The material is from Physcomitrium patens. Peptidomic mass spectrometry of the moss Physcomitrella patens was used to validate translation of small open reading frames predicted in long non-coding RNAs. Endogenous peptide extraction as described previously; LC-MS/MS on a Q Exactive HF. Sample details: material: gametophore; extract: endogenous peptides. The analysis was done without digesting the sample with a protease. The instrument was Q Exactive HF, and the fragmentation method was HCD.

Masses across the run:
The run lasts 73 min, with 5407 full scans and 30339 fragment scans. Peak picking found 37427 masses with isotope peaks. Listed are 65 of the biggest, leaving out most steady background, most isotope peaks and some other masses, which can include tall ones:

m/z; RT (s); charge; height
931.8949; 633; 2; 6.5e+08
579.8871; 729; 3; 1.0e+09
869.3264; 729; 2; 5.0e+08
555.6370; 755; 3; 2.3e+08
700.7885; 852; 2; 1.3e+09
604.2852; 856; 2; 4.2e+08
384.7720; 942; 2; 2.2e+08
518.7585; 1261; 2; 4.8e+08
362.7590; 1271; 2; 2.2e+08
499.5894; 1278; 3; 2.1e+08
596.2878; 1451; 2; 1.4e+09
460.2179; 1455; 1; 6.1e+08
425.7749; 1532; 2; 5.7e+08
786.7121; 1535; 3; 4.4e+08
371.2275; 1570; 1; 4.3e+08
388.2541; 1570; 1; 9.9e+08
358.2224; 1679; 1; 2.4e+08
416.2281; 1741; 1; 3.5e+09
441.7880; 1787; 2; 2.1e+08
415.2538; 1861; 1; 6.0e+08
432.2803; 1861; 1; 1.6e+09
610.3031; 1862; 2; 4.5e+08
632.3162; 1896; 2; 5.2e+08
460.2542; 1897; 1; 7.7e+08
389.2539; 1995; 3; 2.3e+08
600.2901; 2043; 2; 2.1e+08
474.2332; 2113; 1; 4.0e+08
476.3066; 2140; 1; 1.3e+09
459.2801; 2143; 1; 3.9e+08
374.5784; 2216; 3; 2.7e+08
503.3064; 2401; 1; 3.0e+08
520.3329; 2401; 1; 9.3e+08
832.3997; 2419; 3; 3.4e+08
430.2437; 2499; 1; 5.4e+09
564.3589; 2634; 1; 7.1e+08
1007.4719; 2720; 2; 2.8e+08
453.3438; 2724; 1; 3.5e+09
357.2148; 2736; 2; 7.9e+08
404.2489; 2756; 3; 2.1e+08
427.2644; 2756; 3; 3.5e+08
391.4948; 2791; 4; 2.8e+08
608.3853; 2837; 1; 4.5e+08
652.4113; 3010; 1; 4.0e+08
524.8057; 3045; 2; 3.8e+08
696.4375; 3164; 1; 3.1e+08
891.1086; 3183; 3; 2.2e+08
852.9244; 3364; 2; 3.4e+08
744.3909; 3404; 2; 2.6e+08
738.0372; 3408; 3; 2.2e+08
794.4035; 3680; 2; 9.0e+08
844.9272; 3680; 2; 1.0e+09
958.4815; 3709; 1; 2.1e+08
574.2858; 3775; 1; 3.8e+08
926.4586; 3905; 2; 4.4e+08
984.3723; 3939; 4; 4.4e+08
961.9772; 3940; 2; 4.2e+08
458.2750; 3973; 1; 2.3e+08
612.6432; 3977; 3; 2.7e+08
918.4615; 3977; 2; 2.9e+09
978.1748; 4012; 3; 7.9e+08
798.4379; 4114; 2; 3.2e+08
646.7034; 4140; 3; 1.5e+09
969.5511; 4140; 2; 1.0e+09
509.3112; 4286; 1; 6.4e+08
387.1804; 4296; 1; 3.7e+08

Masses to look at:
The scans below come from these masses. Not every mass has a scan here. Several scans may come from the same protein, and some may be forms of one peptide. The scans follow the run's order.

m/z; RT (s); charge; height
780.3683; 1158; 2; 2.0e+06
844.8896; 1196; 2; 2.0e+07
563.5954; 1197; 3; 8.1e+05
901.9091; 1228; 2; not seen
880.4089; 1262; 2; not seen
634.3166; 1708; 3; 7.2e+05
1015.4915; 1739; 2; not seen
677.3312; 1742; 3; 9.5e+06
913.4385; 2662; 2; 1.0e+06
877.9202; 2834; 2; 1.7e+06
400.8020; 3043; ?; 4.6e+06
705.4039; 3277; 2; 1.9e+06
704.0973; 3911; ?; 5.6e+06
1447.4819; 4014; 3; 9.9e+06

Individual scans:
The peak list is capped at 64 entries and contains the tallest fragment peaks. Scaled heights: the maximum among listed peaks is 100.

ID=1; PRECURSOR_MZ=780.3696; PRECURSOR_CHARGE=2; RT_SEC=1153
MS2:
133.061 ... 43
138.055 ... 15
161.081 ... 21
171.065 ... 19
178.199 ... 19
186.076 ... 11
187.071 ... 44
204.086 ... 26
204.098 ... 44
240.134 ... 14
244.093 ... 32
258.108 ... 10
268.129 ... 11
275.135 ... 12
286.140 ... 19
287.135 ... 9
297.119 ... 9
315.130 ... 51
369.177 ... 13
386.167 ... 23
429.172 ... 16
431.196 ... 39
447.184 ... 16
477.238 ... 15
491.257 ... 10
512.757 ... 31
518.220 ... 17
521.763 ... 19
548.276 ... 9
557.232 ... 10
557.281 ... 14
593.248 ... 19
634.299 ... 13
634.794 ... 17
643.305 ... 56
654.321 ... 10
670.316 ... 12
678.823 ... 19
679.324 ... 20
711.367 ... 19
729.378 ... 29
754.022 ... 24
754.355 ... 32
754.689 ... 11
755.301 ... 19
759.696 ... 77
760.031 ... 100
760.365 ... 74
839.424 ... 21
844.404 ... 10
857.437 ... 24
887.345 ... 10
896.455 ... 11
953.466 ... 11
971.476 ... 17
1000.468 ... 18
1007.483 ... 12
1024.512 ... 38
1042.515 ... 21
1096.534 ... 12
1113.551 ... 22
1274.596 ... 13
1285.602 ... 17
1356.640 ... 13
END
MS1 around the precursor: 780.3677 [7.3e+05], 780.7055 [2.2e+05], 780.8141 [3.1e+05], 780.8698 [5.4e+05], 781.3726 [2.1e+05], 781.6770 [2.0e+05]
Sequence: EGVTDKVQNAAGDAAN
Confidence in the match: 0.99
Assigned peaks: y1 (133.061) | b2 (187.071) | y2 (204.098) | int AGD (244.093) | y3-NH3 (258.108) | b3-H2O (268.129) | y3 (275.135) | b3 (286.140) | int AAGD (315.130) | b4-H2O (369.177) | y5-H2O (429.172) | y5 (447.184) | b9-H2O^2 (477.238) | b10-H2O^2 (512.757) | y6 (518.220) | b10^2 (521.763) | b11-H2O^2 (548.276) | b11^2 (557.281) | b13-H2O^2 (634.299) | b13-NH3^2 (634.794) | b13^2 (643.305) | b14-NH3^2 (670.316) | b14^2 (678.823) | b14^2 M+1 (679.324) | b7-H2O (711.367) | b7 (729.378) | b8-H2O (839.424) | b8 (857.437) | b9-H2O (953.466) | b9 (971.476) | b10-H2O (1024.512) | b10 (1042.515) | b11-NH3 (1096.534) | b11 (1113.551) | y13 (1274.596) | b13 (1285.602) | b14 (1356.640)

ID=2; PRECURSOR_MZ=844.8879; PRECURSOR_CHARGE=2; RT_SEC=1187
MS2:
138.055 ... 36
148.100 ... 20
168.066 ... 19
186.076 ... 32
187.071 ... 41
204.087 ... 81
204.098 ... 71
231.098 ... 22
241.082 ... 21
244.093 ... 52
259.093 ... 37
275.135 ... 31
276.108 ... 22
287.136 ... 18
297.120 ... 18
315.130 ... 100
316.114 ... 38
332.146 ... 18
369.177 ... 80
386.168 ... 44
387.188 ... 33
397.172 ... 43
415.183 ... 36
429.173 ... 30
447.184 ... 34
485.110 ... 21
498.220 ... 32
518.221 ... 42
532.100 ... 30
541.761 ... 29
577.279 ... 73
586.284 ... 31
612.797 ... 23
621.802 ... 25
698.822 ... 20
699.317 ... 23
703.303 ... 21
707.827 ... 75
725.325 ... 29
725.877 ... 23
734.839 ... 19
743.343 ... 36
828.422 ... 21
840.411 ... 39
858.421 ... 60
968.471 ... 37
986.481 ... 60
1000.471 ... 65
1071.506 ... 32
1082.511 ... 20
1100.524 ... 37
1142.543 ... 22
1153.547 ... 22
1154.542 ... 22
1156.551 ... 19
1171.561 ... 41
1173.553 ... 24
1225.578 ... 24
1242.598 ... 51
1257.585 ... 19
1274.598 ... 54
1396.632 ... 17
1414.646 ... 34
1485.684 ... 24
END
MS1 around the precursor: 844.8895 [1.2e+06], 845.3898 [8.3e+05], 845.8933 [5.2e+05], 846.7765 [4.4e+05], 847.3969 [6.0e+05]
Relative to scan 1, this peptide measures about 129.04 Da heavier. Recurring here: that scan's y2, y3, y5, y6 and y13. Moved by the same mass: scan 1's b2 to 316.114 (b3 here), b3 to 415.183 (b4 here), b7 to 858.421 (b8 here), b8 to 986.481 (b9 here), b9 to 1100.524 (b10 here).
Sequence: EEGVTDKVQNAAGDAAN
Confidence in the match: 0.99
Assigned peaks: y2-NH3 (187.071) | y2 (204.098) | a2 (231.098) | b2-H2O (241.082) | int AGD (244.093) | b2 (259.093) | y3 (275.135) | int AAGD (315.130) | b3 (316.114) | a4 (387.188) | b4-H2O (397.172) | b4 (415.183) | y5-H2O (429.173) | y5 (447.184) | b5-H2O (498.220) | y6 (518.221) | b10-H2O^2 (541.761) | b11-H2O^2 (577.279) | b11^2 (586.284) | b12-H2O^2 (612.797) | b12^2 (621.802) | b14-H2O^2 (698.822) | b14-NH3^2 (699.317) | y8 (703.303) | b14^2 (707.827) | b15-NH3^2 (734.839) | b15^2 (743.343) | b8-H2O (840.411) | b8 (858.421) | b9-H2O (968.471) | b9 (986.481) | b10-H2O (1082.511) | b10 (1100.524) | b11-H2O (1153.547) | b11-NH3 (1154.542) | b11 (1171.561) | y12 (1173.553) | b12-NH3 (1225.578) | b12 (1242.598) | y13 (1274.598) | b14-H2O (1396.632) | b14 (1414.646) | b15 (1485.684)

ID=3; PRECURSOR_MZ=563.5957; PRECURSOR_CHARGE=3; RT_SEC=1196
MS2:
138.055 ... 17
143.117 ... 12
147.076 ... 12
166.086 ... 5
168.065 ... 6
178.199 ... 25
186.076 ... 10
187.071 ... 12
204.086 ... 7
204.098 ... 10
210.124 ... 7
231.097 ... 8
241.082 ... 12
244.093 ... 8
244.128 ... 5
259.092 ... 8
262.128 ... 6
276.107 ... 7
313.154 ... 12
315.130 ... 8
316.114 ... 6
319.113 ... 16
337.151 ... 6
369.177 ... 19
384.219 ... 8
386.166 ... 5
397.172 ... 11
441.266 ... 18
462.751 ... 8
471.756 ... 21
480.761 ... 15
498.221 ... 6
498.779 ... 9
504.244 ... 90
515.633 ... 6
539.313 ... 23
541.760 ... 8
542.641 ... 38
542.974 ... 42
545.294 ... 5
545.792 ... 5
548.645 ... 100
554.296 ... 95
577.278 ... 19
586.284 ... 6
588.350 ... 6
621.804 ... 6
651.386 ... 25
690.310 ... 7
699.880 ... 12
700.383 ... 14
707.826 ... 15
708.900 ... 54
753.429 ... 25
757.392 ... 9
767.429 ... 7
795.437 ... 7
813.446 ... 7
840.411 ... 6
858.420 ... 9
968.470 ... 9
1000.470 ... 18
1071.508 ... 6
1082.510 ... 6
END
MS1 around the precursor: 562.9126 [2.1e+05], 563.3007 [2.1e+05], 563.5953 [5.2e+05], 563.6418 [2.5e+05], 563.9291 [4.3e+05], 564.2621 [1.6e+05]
Same neutral mass as scan 2, at another charge and at about the same time. Shared peaks include that scan's b2, b3, b8, b11^2, b12^2, b14^2 and y2.
Sequence: EEGVTDKVQNAAGDAAN
Confidence in the match: 0.90
Assigned peaks: y2-NH3 (187.071) | y2 (204.098) | a2 (231.097) | b2-H2O (241.082) | b2 (259.092) | b3 (316.114) | b4-H2O (397.172) | b5-H2O (498.221) | b10-H2O^2 (541.760) | b11-H2O^2 (577.278) | b11^2 (586.284) | b12^2 (621.804) | b14^2 (707.826) | b8-H2O (840.411) | b8 (858.420) | b9-H2O (968.470) | b10-H2O (1082.510)

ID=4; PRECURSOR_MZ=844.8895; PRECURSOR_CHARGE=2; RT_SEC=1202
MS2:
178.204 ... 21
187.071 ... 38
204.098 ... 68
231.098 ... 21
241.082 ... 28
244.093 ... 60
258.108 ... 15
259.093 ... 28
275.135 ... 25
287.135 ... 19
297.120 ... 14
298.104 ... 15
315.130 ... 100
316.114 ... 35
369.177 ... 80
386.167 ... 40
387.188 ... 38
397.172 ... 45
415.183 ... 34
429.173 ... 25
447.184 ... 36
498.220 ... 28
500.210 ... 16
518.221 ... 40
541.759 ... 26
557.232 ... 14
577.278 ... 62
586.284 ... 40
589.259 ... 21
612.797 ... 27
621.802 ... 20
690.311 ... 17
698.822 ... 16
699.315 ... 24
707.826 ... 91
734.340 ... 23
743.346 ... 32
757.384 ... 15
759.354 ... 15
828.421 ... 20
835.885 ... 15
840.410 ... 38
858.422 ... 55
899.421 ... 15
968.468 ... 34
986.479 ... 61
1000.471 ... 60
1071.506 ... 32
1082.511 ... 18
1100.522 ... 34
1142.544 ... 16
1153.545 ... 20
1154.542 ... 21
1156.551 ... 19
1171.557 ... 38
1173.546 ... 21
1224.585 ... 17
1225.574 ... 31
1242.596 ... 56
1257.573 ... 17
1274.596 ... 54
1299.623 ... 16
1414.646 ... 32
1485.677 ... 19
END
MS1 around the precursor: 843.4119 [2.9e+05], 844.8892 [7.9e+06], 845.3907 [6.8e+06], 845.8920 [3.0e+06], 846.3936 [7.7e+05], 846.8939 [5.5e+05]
Same neutral mass as scan 3, at another charge and at about the same time. The peaks in common include scan 3's b2, b3, b8, b11^2, b12^2, b14^2 and y2.
Sequence: EEGVTDKVQNAAGDAAN
Confidence in the match: 0.99
Assigned peaks: y2-NH3 (187.071) | y2 (204.098) | a2 (231.098) | b2-H2O (241.082) | int AGD (244.093) | y3-NH3 (258.108) | b2 (259.093) | y3 (275.135) | b3-H2O (298.104) | int AAGD (315.130) | b3 (316.114) | a4 (387.188) | b4-H2O (397.172) | b4 (415.183) | y5-H2O (429.173) | y5 (447.184) | b5-H2O (498.220) | y6-H2O (500.210) | y6 (518.221) | b10-H2O^2 (541.759) | b11-H2O^2 (577.278) | b11^2 (586.284) | y7 (589.259) | b12-H2O^2 (612.797) | b12^2 (621.802) | b14-H2O^2 (698.822) | b14-NH3^2 (699.315) | b14^2 (707.826) | b15-H2O^2 (734.340) | b15^2 (743.346) | b7 (759.354) | p-H2O^2 (835.885) | b8-H2O (840.410) | b8 (858.422) | b9-H2O (968.468) | b9 (986.479) | b10-H2O (1082.511) | b10 (1100.522) | b11-H2O (1153.545) | b11-NH3 (1154.542) | b11 (1171.557) | y12 (1173.546) | b12-H2O (1224.585) | b12-NH3 (1225.574) | b12 (1242.596) | y13-NH3 (1257.573) | y13 (1274.596) | b13 (1299.623) | b14 (1414.646) | b15 (1485.677)

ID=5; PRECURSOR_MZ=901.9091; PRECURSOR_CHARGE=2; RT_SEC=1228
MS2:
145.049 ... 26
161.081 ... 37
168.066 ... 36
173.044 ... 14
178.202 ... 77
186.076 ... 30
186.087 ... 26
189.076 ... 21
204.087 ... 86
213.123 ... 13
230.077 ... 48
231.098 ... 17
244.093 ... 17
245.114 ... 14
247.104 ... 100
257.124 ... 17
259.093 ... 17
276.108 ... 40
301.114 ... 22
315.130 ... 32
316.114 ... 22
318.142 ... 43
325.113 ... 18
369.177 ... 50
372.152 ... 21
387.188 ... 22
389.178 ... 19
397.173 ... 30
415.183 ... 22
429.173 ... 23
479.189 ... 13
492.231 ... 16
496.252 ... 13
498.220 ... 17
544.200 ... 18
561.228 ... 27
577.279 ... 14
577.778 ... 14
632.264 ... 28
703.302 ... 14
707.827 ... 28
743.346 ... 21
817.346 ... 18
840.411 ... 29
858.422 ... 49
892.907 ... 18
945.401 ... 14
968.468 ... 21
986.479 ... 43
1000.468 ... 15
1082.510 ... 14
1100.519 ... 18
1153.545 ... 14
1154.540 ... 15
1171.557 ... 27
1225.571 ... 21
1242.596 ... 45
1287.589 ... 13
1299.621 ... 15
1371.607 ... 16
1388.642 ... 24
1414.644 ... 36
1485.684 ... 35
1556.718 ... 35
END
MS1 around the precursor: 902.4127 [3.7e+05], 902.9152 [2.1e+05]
Against scan 3, this peptide measures about 114.04 Da heavier. Shared peaks include scan 3's b2, b3, b8 and b14^2. Shifted by that mass: that scan's y2 to 318.142 (y3 here).
Sequence: EEGVTDKVQNAAGDAANN
Confidence in the match: 0.99
Assigned peaks: int NA (186.087) | y2-NH3 (230.077) | a2 (231.098) | int AGD (244.093) | y2 (247.104) | int NAA (257.124) | b2 (259.093) | y3-NH3 (301.114) | int AAGD (315.130) | b3 (316.114) | y3 (318.142) | y4-NH3 (372.152) | a4 (387.188) | y4 (389.178) | b4-H2O (397.173) | b4 (415.183) | b5-H2O (498.220) | y6-NH3 (544.200) | y6 (561.228) | b11-H2O^2 (577.279) | b11-H2O^2 M+1 (577.778) | y7 (632.264) | y8 (703.302) | b14^2 (707.827) | b15^2 (743.346) | y9 (817.346) | b8-H2O (840.411) | b8 (858.422) | p-H2O^2 (892.907) | y10 (945.401) | b9-H2O (968.468) | b9 (986.479) | b10-H2O (1082.510) | b10 (1100.519) | b11-H2O (1153.545) | b11-NH3 (1154.540) | b11 (1171.557) | b12-NH3 (1225.571) | b12 (1242.596) | y13 (1287.589) | b13 (1299.621) | y14-NH3 (1371.607) | y14 (1388.642) | b14 (1414.644) | b15 (1485.684) | b16 (1556.718)

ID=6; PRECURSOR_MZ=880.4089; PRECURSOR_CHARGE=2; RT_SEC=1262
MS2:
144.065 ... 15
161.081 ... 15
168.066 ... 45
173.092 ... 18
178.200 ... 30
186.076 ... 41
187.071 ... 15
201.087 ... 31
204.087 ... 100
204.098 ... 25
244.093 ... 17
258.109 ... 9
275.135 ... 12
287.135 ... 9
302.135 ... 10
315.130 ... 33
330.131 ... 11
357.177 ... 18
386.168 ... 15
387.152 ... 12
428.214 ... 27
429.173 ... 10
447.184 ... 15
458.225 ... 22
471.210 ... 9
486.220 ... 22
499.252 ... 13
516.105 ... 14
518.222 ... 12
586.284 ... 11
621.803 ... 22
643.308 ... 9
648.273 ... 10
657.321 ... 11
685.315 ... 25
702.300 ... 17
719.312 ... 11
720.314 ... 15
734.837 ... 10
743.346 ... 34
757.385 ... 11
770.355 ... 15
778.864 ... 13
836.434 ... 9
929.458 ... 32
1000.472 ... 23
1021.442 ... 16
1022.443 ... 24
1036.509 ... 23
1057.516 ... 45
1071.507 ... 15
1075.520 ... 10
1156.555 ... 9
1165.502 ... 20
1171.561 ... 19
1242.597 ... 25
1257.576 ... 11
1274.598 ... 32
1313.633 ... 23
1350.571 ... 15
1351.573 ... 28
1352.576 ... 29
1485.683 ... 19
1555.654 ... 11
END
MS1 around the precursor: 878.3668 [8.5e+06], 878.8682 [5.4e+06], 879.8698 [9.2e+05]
Relative to scan 3, the neutral mass is about 71.04 Da heavier. Shared peaks include that scan's y2. Moved by the same mass, divided by the ion's charge: that scan's b2 to 330.131 (b3 here), b3 to 387.152 (b4 here), b8 to 929.458 (b9 here), b11^2 to 621.803 (b12^2 here), b12^2 to 657.321 (b13^2 here).
Sequence: AEEGVTDKVQNAAGDAAN
Confidence in the match: 0.99
Assigned peaks: a2 (173.092) | y2-NH3 (187.071) | b2 (201.087) | y2 (204.098) | int AGD (244.093) | y3-NH3 (258.109) | y3 (275.135) | a3 (302.135) | int AAGD (315.130) | b3 (330.131) | b4 (387.152) | y5-H2O (429.173) | y5 (447.184) | a5 (458.225) | b5 (486.220) | y6 (518.222) | b11^2 (586.284) | b12^2 (621.803) | b13^2 (657.321) | b7 (702.300) | b15-NH3^2 (734.837) | b15^2 (743.346) | b16-NH3^2 (770.355) | b16^2 (778.864) | b9 (929.458) | b10 (1057.516) | b11 (1171.561) | b12 (1242.597) | y13-NH3 (1257.576) | y13 (1274.598) | b13 (1313.633) | b15 (1485.683)

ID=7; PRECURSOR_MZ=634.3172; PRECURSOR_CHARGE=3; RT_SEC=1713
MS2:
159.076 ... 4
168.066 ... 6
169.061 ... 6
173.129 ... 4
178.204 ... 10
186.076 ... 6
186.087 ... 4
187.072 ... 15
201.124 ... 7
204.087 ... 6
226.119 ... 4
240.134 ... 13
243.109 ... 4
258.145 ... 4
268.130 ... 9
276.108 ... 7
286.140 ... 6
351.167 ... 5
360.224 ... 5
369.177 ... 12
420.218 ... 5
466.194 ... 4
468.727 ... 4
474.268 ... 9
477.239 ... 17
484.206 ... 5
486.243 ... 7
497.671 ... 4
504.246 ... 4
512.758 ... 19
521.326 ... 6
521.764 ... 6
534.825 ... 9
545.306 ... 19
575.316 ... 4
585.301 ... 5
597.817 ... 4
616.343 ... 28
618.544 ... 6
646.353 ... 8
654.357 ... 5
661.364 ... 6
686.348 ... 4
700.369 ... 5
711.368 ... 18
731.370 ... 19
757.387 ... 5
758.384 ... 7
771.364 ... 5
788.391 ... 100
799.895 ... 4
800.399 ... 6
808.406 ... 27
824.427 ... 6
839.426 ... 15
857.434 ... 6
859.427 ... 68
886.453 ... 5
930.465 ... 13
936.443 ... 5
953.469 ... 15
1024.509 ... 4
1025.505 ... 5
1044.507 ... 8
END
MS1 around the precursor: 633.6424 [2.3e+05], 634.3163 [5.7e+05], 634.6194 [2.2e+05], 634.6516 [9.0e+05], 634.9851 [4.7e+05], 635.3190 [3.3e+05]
Against scan 1, the neutral mass is about 341.21 Da heavier. The peaks in common include scan 1's b2, b3, b8 and b10^2. Shifted by that mass: that scan's y1 to 474.268 (y4 here), y2 to 545.306 (y5 here), y3 to 616.343 (y6 here), y5 to 788.391 (y8 here), y6 to 859.427 (y9 here).
Sequence: EGVTDKVQNAAGDAANNVK
Confidence in the match: 0.99
Assigned peaks: a2 (159.076) | b2-H2O (169.061) | int VT-CO (173.129) | int NA (186.087) | b2 (187.072) | int VT (201.124) | int QN (243.109) | a3 (258.145) | b3-H2O (268.130) | b3 (286.140) | y3 (360.224) | b4-H2O (369.177) | b8-H2O^2 (420.218) | y4 (474.268) | b9-H2O^2 (477.239) | b5-H2O (484.206) | b9^2 (486.243) | b10-H2O^2 (512.758) | b10^2 (521.764) | y5 (545.306) | y6 (616.343) | y14^2 (700.369) | b7-H2O (711.368) | y7 (731.370) | b16^2 (771.364) | y8 (788.391) | y16-NH3^2 (799.895) | y16-NH3^2 M+1 (800.399) | y16^2 (808.406) | b8-H2O (839.426) | b8 (857.434) | y9 (859.427) | y18^2 (886.453) | y10 (930.465) | b9-H2O (953.469) | b10-H2O (1024.509) | b10-H2O M+1 (1025.505) | y11 (1044.507)

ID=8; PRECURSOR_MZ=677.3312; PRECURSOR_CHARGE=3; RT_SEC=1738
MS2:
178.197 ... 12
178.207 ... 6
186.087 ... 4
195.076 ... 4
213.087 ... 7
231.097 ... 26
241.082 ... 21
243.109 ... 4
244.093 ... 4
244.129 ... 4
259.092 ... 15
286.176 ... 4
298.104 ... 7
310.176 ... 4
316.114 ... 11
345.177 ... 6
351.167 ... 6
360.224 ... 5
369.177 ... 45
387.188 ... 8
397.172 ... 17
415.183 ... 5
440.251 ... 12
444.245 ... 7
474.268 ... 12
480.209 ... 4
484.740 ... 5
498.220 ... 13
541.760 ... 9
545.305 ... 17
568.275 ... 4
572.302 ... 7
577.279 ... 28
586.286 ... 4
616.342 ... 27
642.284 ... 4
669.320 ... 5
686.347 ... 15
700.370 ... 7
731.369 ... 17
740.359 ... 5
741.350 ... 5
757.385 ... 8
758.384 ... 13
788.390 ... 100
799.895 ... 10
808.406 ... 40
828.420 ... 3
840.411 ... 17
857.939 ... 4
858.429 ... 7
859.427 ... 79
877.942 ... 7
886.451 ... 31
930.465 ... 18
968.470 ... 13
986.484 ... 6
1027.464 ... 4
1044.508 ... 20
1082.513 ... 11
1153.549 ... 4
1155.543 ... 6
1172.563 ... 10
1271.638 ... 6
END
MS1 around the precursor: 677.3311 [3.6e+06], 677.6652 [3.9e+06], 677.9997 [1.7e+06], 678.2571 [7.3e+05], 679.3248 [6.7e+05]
Relative to scan 7, the neutral mass is about 129.04 Da heavier. Shared peaks include that scan's y7, y8, y9, y10, y11, y14^2, y16^2 and y18^2. Shifted by that mass, divided by the ion's charge: that scan's b2 to 316.114 (b3 here), b3 to 415.183 (b4 here), b8 to 986.484 (b9 here), b10^2 to 586.286 (b11^2 here).
Sequence: EEGVTDKVQNAAGDAANNVK
Confidence in the match: 0.99
Assigned peaks: int NA (186.087) | a2 (231.097) | b2-H2O (241.082) | int QN (243.109) | int AGD (244.093) | int DK (244.129) | b2 (259.092) | b3-H2O (298.104) | b3 (316.114) | int TDK (345.177) | y3 (360.224) | a4 (387.188) | b4-H2O (397.172) | b4 (415.183) | int VTDK (444.245) | y4 (474.268) | b9-H2O^2 (484.740) | b5-H2O (498.220) | b10-H2O^2 (541.760) | y5 (545.305) | b11-H2O^2 (577.279) | b11^2 (586.286) | y6 (616.342) | y14^2 (700.370) | y7 (731.369) | y8 (788.390) | y16-NH3^2 (799.895) | y16^2 (808.406) | b8-H2O (840.411) | y17^2 (857.939) | b8 (858.429) | y9 (859.427) | y18-NH3^2 (877.942) | y18^2 (886.451) | y10 (930.465) | b9-H2O (968.470) | b9 (986.484) | y11 (1044.508) | b10-H2O (1082.513) | b11-H2O (1153.549) | y12-NH3 (1155.543) | y12 (1172.563) | y13 (1271.638)

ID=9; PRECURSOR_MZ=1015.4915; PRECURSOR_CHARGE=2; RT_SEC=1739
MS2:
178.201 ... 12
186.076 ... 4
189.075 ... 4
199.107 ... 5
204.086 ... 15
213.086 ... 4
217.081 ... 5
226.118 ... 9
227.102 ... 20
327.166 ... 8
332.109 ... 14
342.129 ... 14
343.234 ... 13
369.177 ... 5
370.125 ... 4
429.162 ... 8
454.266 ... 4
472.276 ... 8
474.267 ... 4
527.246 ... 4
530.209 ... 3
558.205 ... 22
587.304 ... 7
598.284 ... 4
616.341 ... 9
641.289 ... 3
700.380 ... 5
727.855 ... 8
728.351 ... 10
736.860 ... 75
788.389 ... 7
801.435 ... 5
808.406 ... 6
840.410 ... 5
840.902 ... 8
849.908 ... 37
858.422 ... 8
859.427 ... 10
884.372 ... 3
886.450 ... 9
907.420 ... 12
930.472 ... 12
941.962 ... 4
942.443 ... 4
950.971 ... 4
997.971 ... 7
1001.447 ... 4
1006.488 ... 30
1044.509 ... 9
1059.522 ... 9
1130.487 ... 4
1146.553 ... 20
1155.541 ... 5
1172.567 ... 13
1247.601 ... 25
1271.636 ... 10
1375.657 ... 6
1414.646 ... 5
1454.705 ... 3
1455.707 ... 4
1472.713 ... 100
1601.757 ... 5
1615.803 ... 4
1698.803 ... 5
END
The same neutral mass as scan 8, at another charge and at about the same time. The peaks in common include scan 8's y8, y9, y10, y11, y12, y13, y16^2 and y18^2.
Sequence: EEGVTDKVQNAAGDAANNVK
Confidence in the match: 0.99
Assigned peaks: y4 (474.267) | y6 (616.341) | y8 (788.389) | y16^2 (808.406) | b8-H2O (840.410) | b8 (858.422) | y9 (859.427) | y18^2 (886.450) | y10 (930.472) | y19-H2O^2 (941.962) | b19^2 (942.443) | y19^2 (950.971) | p-H2O^2 (1006.488) | y11 (1044.509) | y12-NH3 (1155.541) | y12 (1172.567) | y13 (1271.636) | b14 (1414.646) | y16 (1615.803)
Likely co-fragmented peptide: SEDPEPQTSEETIDEPVK [z=2] - b2 (217.081) | b3 (332.109) | y3 (343.234) | b4 (429.162) | y4 (472.276) | b5 (558.205) | y5 (587.304) | y7 (801.435) | y9 (1059.522) | y10 (1146.553) | y11 (1247.601) | y12 (1375.657) | y13 (1472.713) | y14 (1601.757) | y15 (1698.803)

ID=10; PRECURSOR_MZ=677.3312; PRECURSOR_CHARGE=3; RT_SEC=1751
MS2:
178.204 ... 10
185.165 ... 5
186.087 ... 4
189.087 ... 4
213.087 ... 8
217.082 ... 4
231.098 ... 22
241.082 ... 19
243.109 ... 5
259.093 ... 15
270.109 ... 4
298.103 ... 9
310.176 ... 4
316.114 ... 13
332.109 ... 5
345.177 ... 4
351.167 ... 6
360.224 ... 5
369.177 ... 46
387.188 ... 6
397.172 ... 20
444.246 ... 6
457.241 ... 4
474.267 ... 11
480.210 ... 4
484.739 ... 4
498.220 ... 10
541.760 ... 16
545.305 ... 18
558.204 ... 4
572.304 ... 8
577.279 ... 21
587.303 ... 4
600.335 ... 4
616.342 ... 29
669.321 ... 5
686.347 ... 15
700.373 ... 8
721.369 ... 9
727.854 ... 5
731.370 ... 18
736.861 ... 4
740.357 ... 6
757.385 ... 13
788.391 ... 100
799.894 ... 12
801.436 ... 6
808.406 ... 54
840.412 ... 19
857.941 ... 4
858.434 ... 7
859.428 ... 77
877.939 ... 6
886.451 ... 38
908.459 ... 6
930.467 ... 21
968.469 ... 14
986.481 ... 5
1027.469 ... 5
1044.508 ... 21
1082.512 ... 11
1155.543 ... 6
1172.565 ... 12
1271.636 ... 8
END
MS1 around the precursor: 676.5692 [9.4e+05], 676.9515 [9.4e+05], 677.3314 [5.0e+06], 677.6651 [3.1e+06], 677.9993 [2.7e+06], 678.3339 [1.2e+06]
Same precursor as scan 8 and at about the same time. The peaks in common include scan 8's y10, y11, y12, y13, y14^2, y16^2, y17^2 and y18^2.
Sequence: EEGVTDKVQNAAGDAANNVK
Confidence in the match: 0.99
Assigned peaks: int NA (186.087) | a2 (231.098) | b2-H2O (241.082) | int QN (243.109) | b2 (259.093) | b3-H2O (298.103) | b3 (316.114) | int TDK (345.177) | y3 (360.224) | int EGVT (387.188) | b4-H2O (397.172) | int VTDK (444.246) | y4-NH3 (457.241) | y4 (474.267) | b9-H2O^2 (484.739) | b5-H2O (498.220) | b10-H2O^2 (541.760) | y5 (545.305) | b11-H2O^2 (577.279) | y6 (616.342) | y14^2 (700.373) | y7 (731.370) | y8 (788.391) | y16-NH3^2 (799.894) | y16^2 (808.406) | b8-H2O (840.412) | y17^2 (857.941) | y9 (859.428) | y18-NH3^2 (877.939) | y18^2 (886.451) | y10 (930.467) | b9-H2O (968.469) | b9 (986.481) | y11 (1044.508) | b10-H2O (1082.512) | y12-NH3 (1155.543) | y12 (1172.565) | y13 (1271.636)
Likely co-fragmented peptide: SEDPEPQTSEETIDEPVK [z=3] - b2 (217.082) | b3 (332.109) | b5 (558.204) | y5 (587.303) | y7 (801.436)

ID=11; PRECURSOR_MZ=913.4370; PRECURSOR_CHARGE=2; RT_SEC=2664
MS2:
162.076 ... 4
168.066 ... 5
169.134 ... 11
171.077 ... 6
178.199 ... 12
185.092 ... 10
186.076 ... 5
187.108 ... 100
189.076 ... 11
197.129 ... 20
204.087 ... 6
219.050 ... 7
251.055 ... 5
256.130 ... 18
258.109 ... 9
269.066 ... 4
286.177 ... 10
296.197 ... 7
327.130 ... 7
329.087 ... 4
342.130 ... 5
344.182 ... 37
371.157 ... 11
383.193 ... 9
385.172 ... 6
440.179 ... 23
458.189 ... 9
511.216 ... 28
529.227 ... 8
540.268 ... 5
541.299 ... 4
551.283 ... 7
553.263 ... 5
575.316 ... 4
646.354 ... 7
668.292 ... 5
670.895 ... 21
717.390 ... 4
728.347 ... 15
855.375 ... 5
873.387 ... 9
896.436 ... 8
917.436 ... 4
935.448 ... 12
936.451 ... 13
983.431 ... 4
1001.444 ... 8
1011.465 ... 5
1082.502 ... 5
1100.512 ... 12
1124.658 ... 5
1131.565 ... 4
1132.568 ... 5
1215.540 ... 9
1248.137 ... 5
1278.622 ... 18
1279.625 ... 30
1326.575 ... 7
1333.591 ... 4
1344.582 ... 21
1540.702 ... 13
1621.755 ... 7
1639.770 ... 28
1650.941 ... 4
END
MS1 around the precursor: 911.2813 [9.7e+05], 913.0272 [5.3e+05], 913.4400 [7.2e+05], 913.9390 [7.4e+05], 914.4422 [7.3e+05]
Sequence: EEKDEEIQVDEPVVPA
Confidence in the match: 0.90
Assigned peaks: y2 (187.108) | y3 (286.177) | int PVV (296.197) | int DEP (342.130) | b7-H2O (855.375) | b7 (873.387) | b8-H2O (983.431) | b8 (1001.444) | b9-H2O (1082.502) | b9 (1100.512) | b10 (1215.540) | b11-H2O (1326.575) | b11 (1344.582) | b13 (1540.702) | b14-H2O (1621.755) | b14 (1639.770)

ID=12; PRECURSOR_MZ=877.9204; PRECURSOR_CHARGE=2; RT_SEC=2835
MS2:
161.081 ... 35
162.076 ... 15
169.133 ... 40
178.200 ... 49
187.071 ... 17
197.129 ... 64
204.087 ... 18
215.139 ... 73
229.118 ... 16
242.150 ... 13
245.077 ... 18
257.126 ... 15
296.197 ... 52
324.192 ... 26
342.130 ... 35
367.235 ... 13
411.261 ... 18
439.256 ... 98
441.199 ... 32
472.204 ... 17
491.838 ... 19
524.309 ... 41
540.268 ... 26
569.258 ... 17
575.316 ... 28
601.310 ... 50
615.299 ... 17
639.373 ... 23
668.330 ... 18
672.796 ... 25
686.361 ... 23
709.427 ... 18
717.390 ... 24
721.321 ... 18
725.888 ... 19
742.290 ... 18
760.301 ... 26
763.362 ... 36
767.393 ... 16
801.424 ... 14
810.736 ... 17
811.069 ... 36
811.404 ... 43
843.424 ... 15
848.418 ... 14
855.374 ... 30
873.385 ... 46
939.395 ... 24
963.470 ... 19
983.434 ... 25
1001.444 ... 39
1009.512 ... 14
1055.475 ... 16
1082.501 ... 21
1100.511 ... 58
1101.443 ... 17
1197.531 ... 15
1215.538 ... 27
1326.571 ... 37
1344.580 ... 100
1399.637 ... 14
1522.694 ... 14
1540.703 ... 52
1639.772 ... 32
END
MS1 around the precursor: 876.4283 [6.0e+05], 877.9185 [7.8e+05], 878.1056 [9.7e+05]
Against scan 11, the neutral mass is about 71.03 Da lighter. The peaks in common include scan 11's b7, b8, b9, b10, b11, b13 and b14. Moved by the same mass: that scan's y3 to 215.139 (y2 here).
Sequence: EEKDEEIQVDEPVVP
Confidence in the match: 0.99
Assigned peaks: y2-H2O (197.129) | y2 (215.139) | y3-H2O (296.197) | int DEP (342.130) | y4 (411.261) | int VDEP (441.199) | int QVDE (472.204) | b11^2 (672.796) | b12^2 (721.321) | b6-H2O (742.290) | b6 (760.301) | b7-H2O (855.374) | b7 (873.385) | b8-H2O (983.434) | b8 (1001.444) | b9-H2O (1082.501) | b9 (1100.511) | b10-H2O (1197.531) | b10 (1215.538) | b11-H2O (1326.571) | b11 (1344.580) | b13-H2O (1522.694) | b13 (1540.703) | b14 (1639.772)

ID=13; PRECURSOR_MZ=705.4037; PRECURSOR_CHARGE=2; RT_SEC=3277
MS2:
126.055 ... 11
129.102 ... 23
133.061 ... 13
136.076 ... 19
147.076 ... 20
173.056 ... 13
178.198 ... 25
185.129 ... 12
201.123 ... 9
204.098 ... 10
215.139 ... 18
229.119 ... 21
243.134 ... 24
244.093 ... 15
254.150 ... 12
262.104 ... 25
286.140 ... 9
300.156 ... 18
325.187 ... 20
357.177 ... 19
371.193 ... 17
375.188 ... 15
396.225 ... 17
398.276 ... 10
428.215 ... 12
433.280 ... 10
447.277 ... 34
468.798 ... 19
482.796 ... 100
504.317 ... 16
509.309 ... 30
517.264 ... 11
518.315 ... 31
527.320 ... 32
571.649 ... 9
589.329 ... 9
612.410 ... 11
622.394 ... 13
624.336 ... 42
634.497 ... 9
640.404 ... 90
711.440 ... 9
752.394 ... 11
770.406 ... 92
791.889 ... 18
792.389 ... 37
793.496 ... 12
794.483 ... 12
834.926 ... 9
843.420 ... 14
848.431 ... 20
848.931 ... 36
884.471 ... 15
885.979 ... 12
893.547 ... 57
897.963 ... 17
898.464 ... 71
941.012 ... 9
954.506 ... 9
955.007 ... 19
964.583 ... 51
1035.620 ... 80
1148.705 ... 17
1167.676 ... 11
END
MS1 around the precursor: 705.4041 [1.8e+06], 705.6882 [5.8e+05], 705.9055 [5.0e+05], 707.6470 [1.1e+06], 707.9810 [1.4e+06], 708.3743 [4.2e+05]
Sequence: LEGKVLPGVAALDGA
Confidence in the match: 0.99
Assigned peaks: y2 (147.076) | int DG (173.056) | int AL (185.129) | int LD-CO (201.123) | a2 (215.139) | int LD (229.119) | b2 (243.134) | y3-H2O (244.093) | int PGV (254.150) | y3 (262.104) | int LDG (286.140) | b3 (300.156) | int PGVA (325.187) | y4-H2O (357.177) | int AALD (371.193) | y4 (375.188) | int PGVAA (396.225) | int GKVL (398.276) | y5-H2O (428.215) | b9^2 (447.277) | b10^2 (482.796) | b5-H2O (509.309) | y6 (517.264) | b11^2 (518.315) | b5 (527.320) | a6 (612.410) | b6-H2O (622.394) | b6 (640.404) | y9-H2O (752.394) | y9 (770.406) | b8 (794.483) | b9 (893.547) | b10 (964.583) | b11 (1035.620) | b12 (1148.705) | y13 (1167.676)

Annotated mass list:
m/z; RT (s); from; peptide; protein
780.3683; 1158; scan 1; EGVTDKVQNAAGDAAN; Uncharacterized protein (A9S7Z5)
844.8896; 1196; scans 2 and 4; EEGVTDKVQNAAGDAAN; Uncharacterized protein (A9S7Z5)
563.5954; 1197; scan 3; EEGVTDKVQNAAGDAAN; Uncharacterized protein (A9S7Z5)
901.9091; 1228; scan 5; EEGVTDKVQNAAGDAANN; Uncharacterized protein (A9S7Z5)
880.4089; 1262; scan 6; AEEGVTDKVQNAAGDAAN; Uncharacterized protein (A9S7Z5)
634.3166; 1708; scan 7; EGVTDKVQNAAGDAANNVK; Uncharacterized protein (A9S7Z5)
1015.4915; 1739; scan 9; EEGVTDKVQNAAGDAANNVK; Uncharacterized protein (A9S7Z5)
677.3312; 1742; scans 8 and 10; EEGVTDKVQNAAGDAANNVK; Uncharacterized protein (A9S7Z5)
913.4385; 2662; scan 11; EEKDEEIQVDEPVVPA; BSD domain-containing protein (A0A2K1L1V8)
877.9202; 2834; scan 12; EEKDEEIQVDEPVVP; BSD domain-containing protein (A0A2K1L1V8)
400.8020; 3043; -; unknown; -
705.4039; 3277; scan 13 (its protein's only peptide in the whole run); LEGKVLPGVAALDGA; Phosphoglycerate kinase (A9S8R3) (rests on one peptide)
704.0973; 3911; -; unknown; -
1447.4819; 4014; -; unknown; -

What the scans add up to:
- Scans 1, 2, 3, 4, 5, 6, 7, 8, 9 and 10: 6 peptides of Uncharacterized protein (LOC112279818, A9S7Z5). These scans cover residues 66-86 of its 232 residues.
- Scans 11 and 12: 2 peptides of BSD domain-containing protein (LOC112278967, A0A2K1L1V8). These scans cover residues 287-302 of its 440 residues.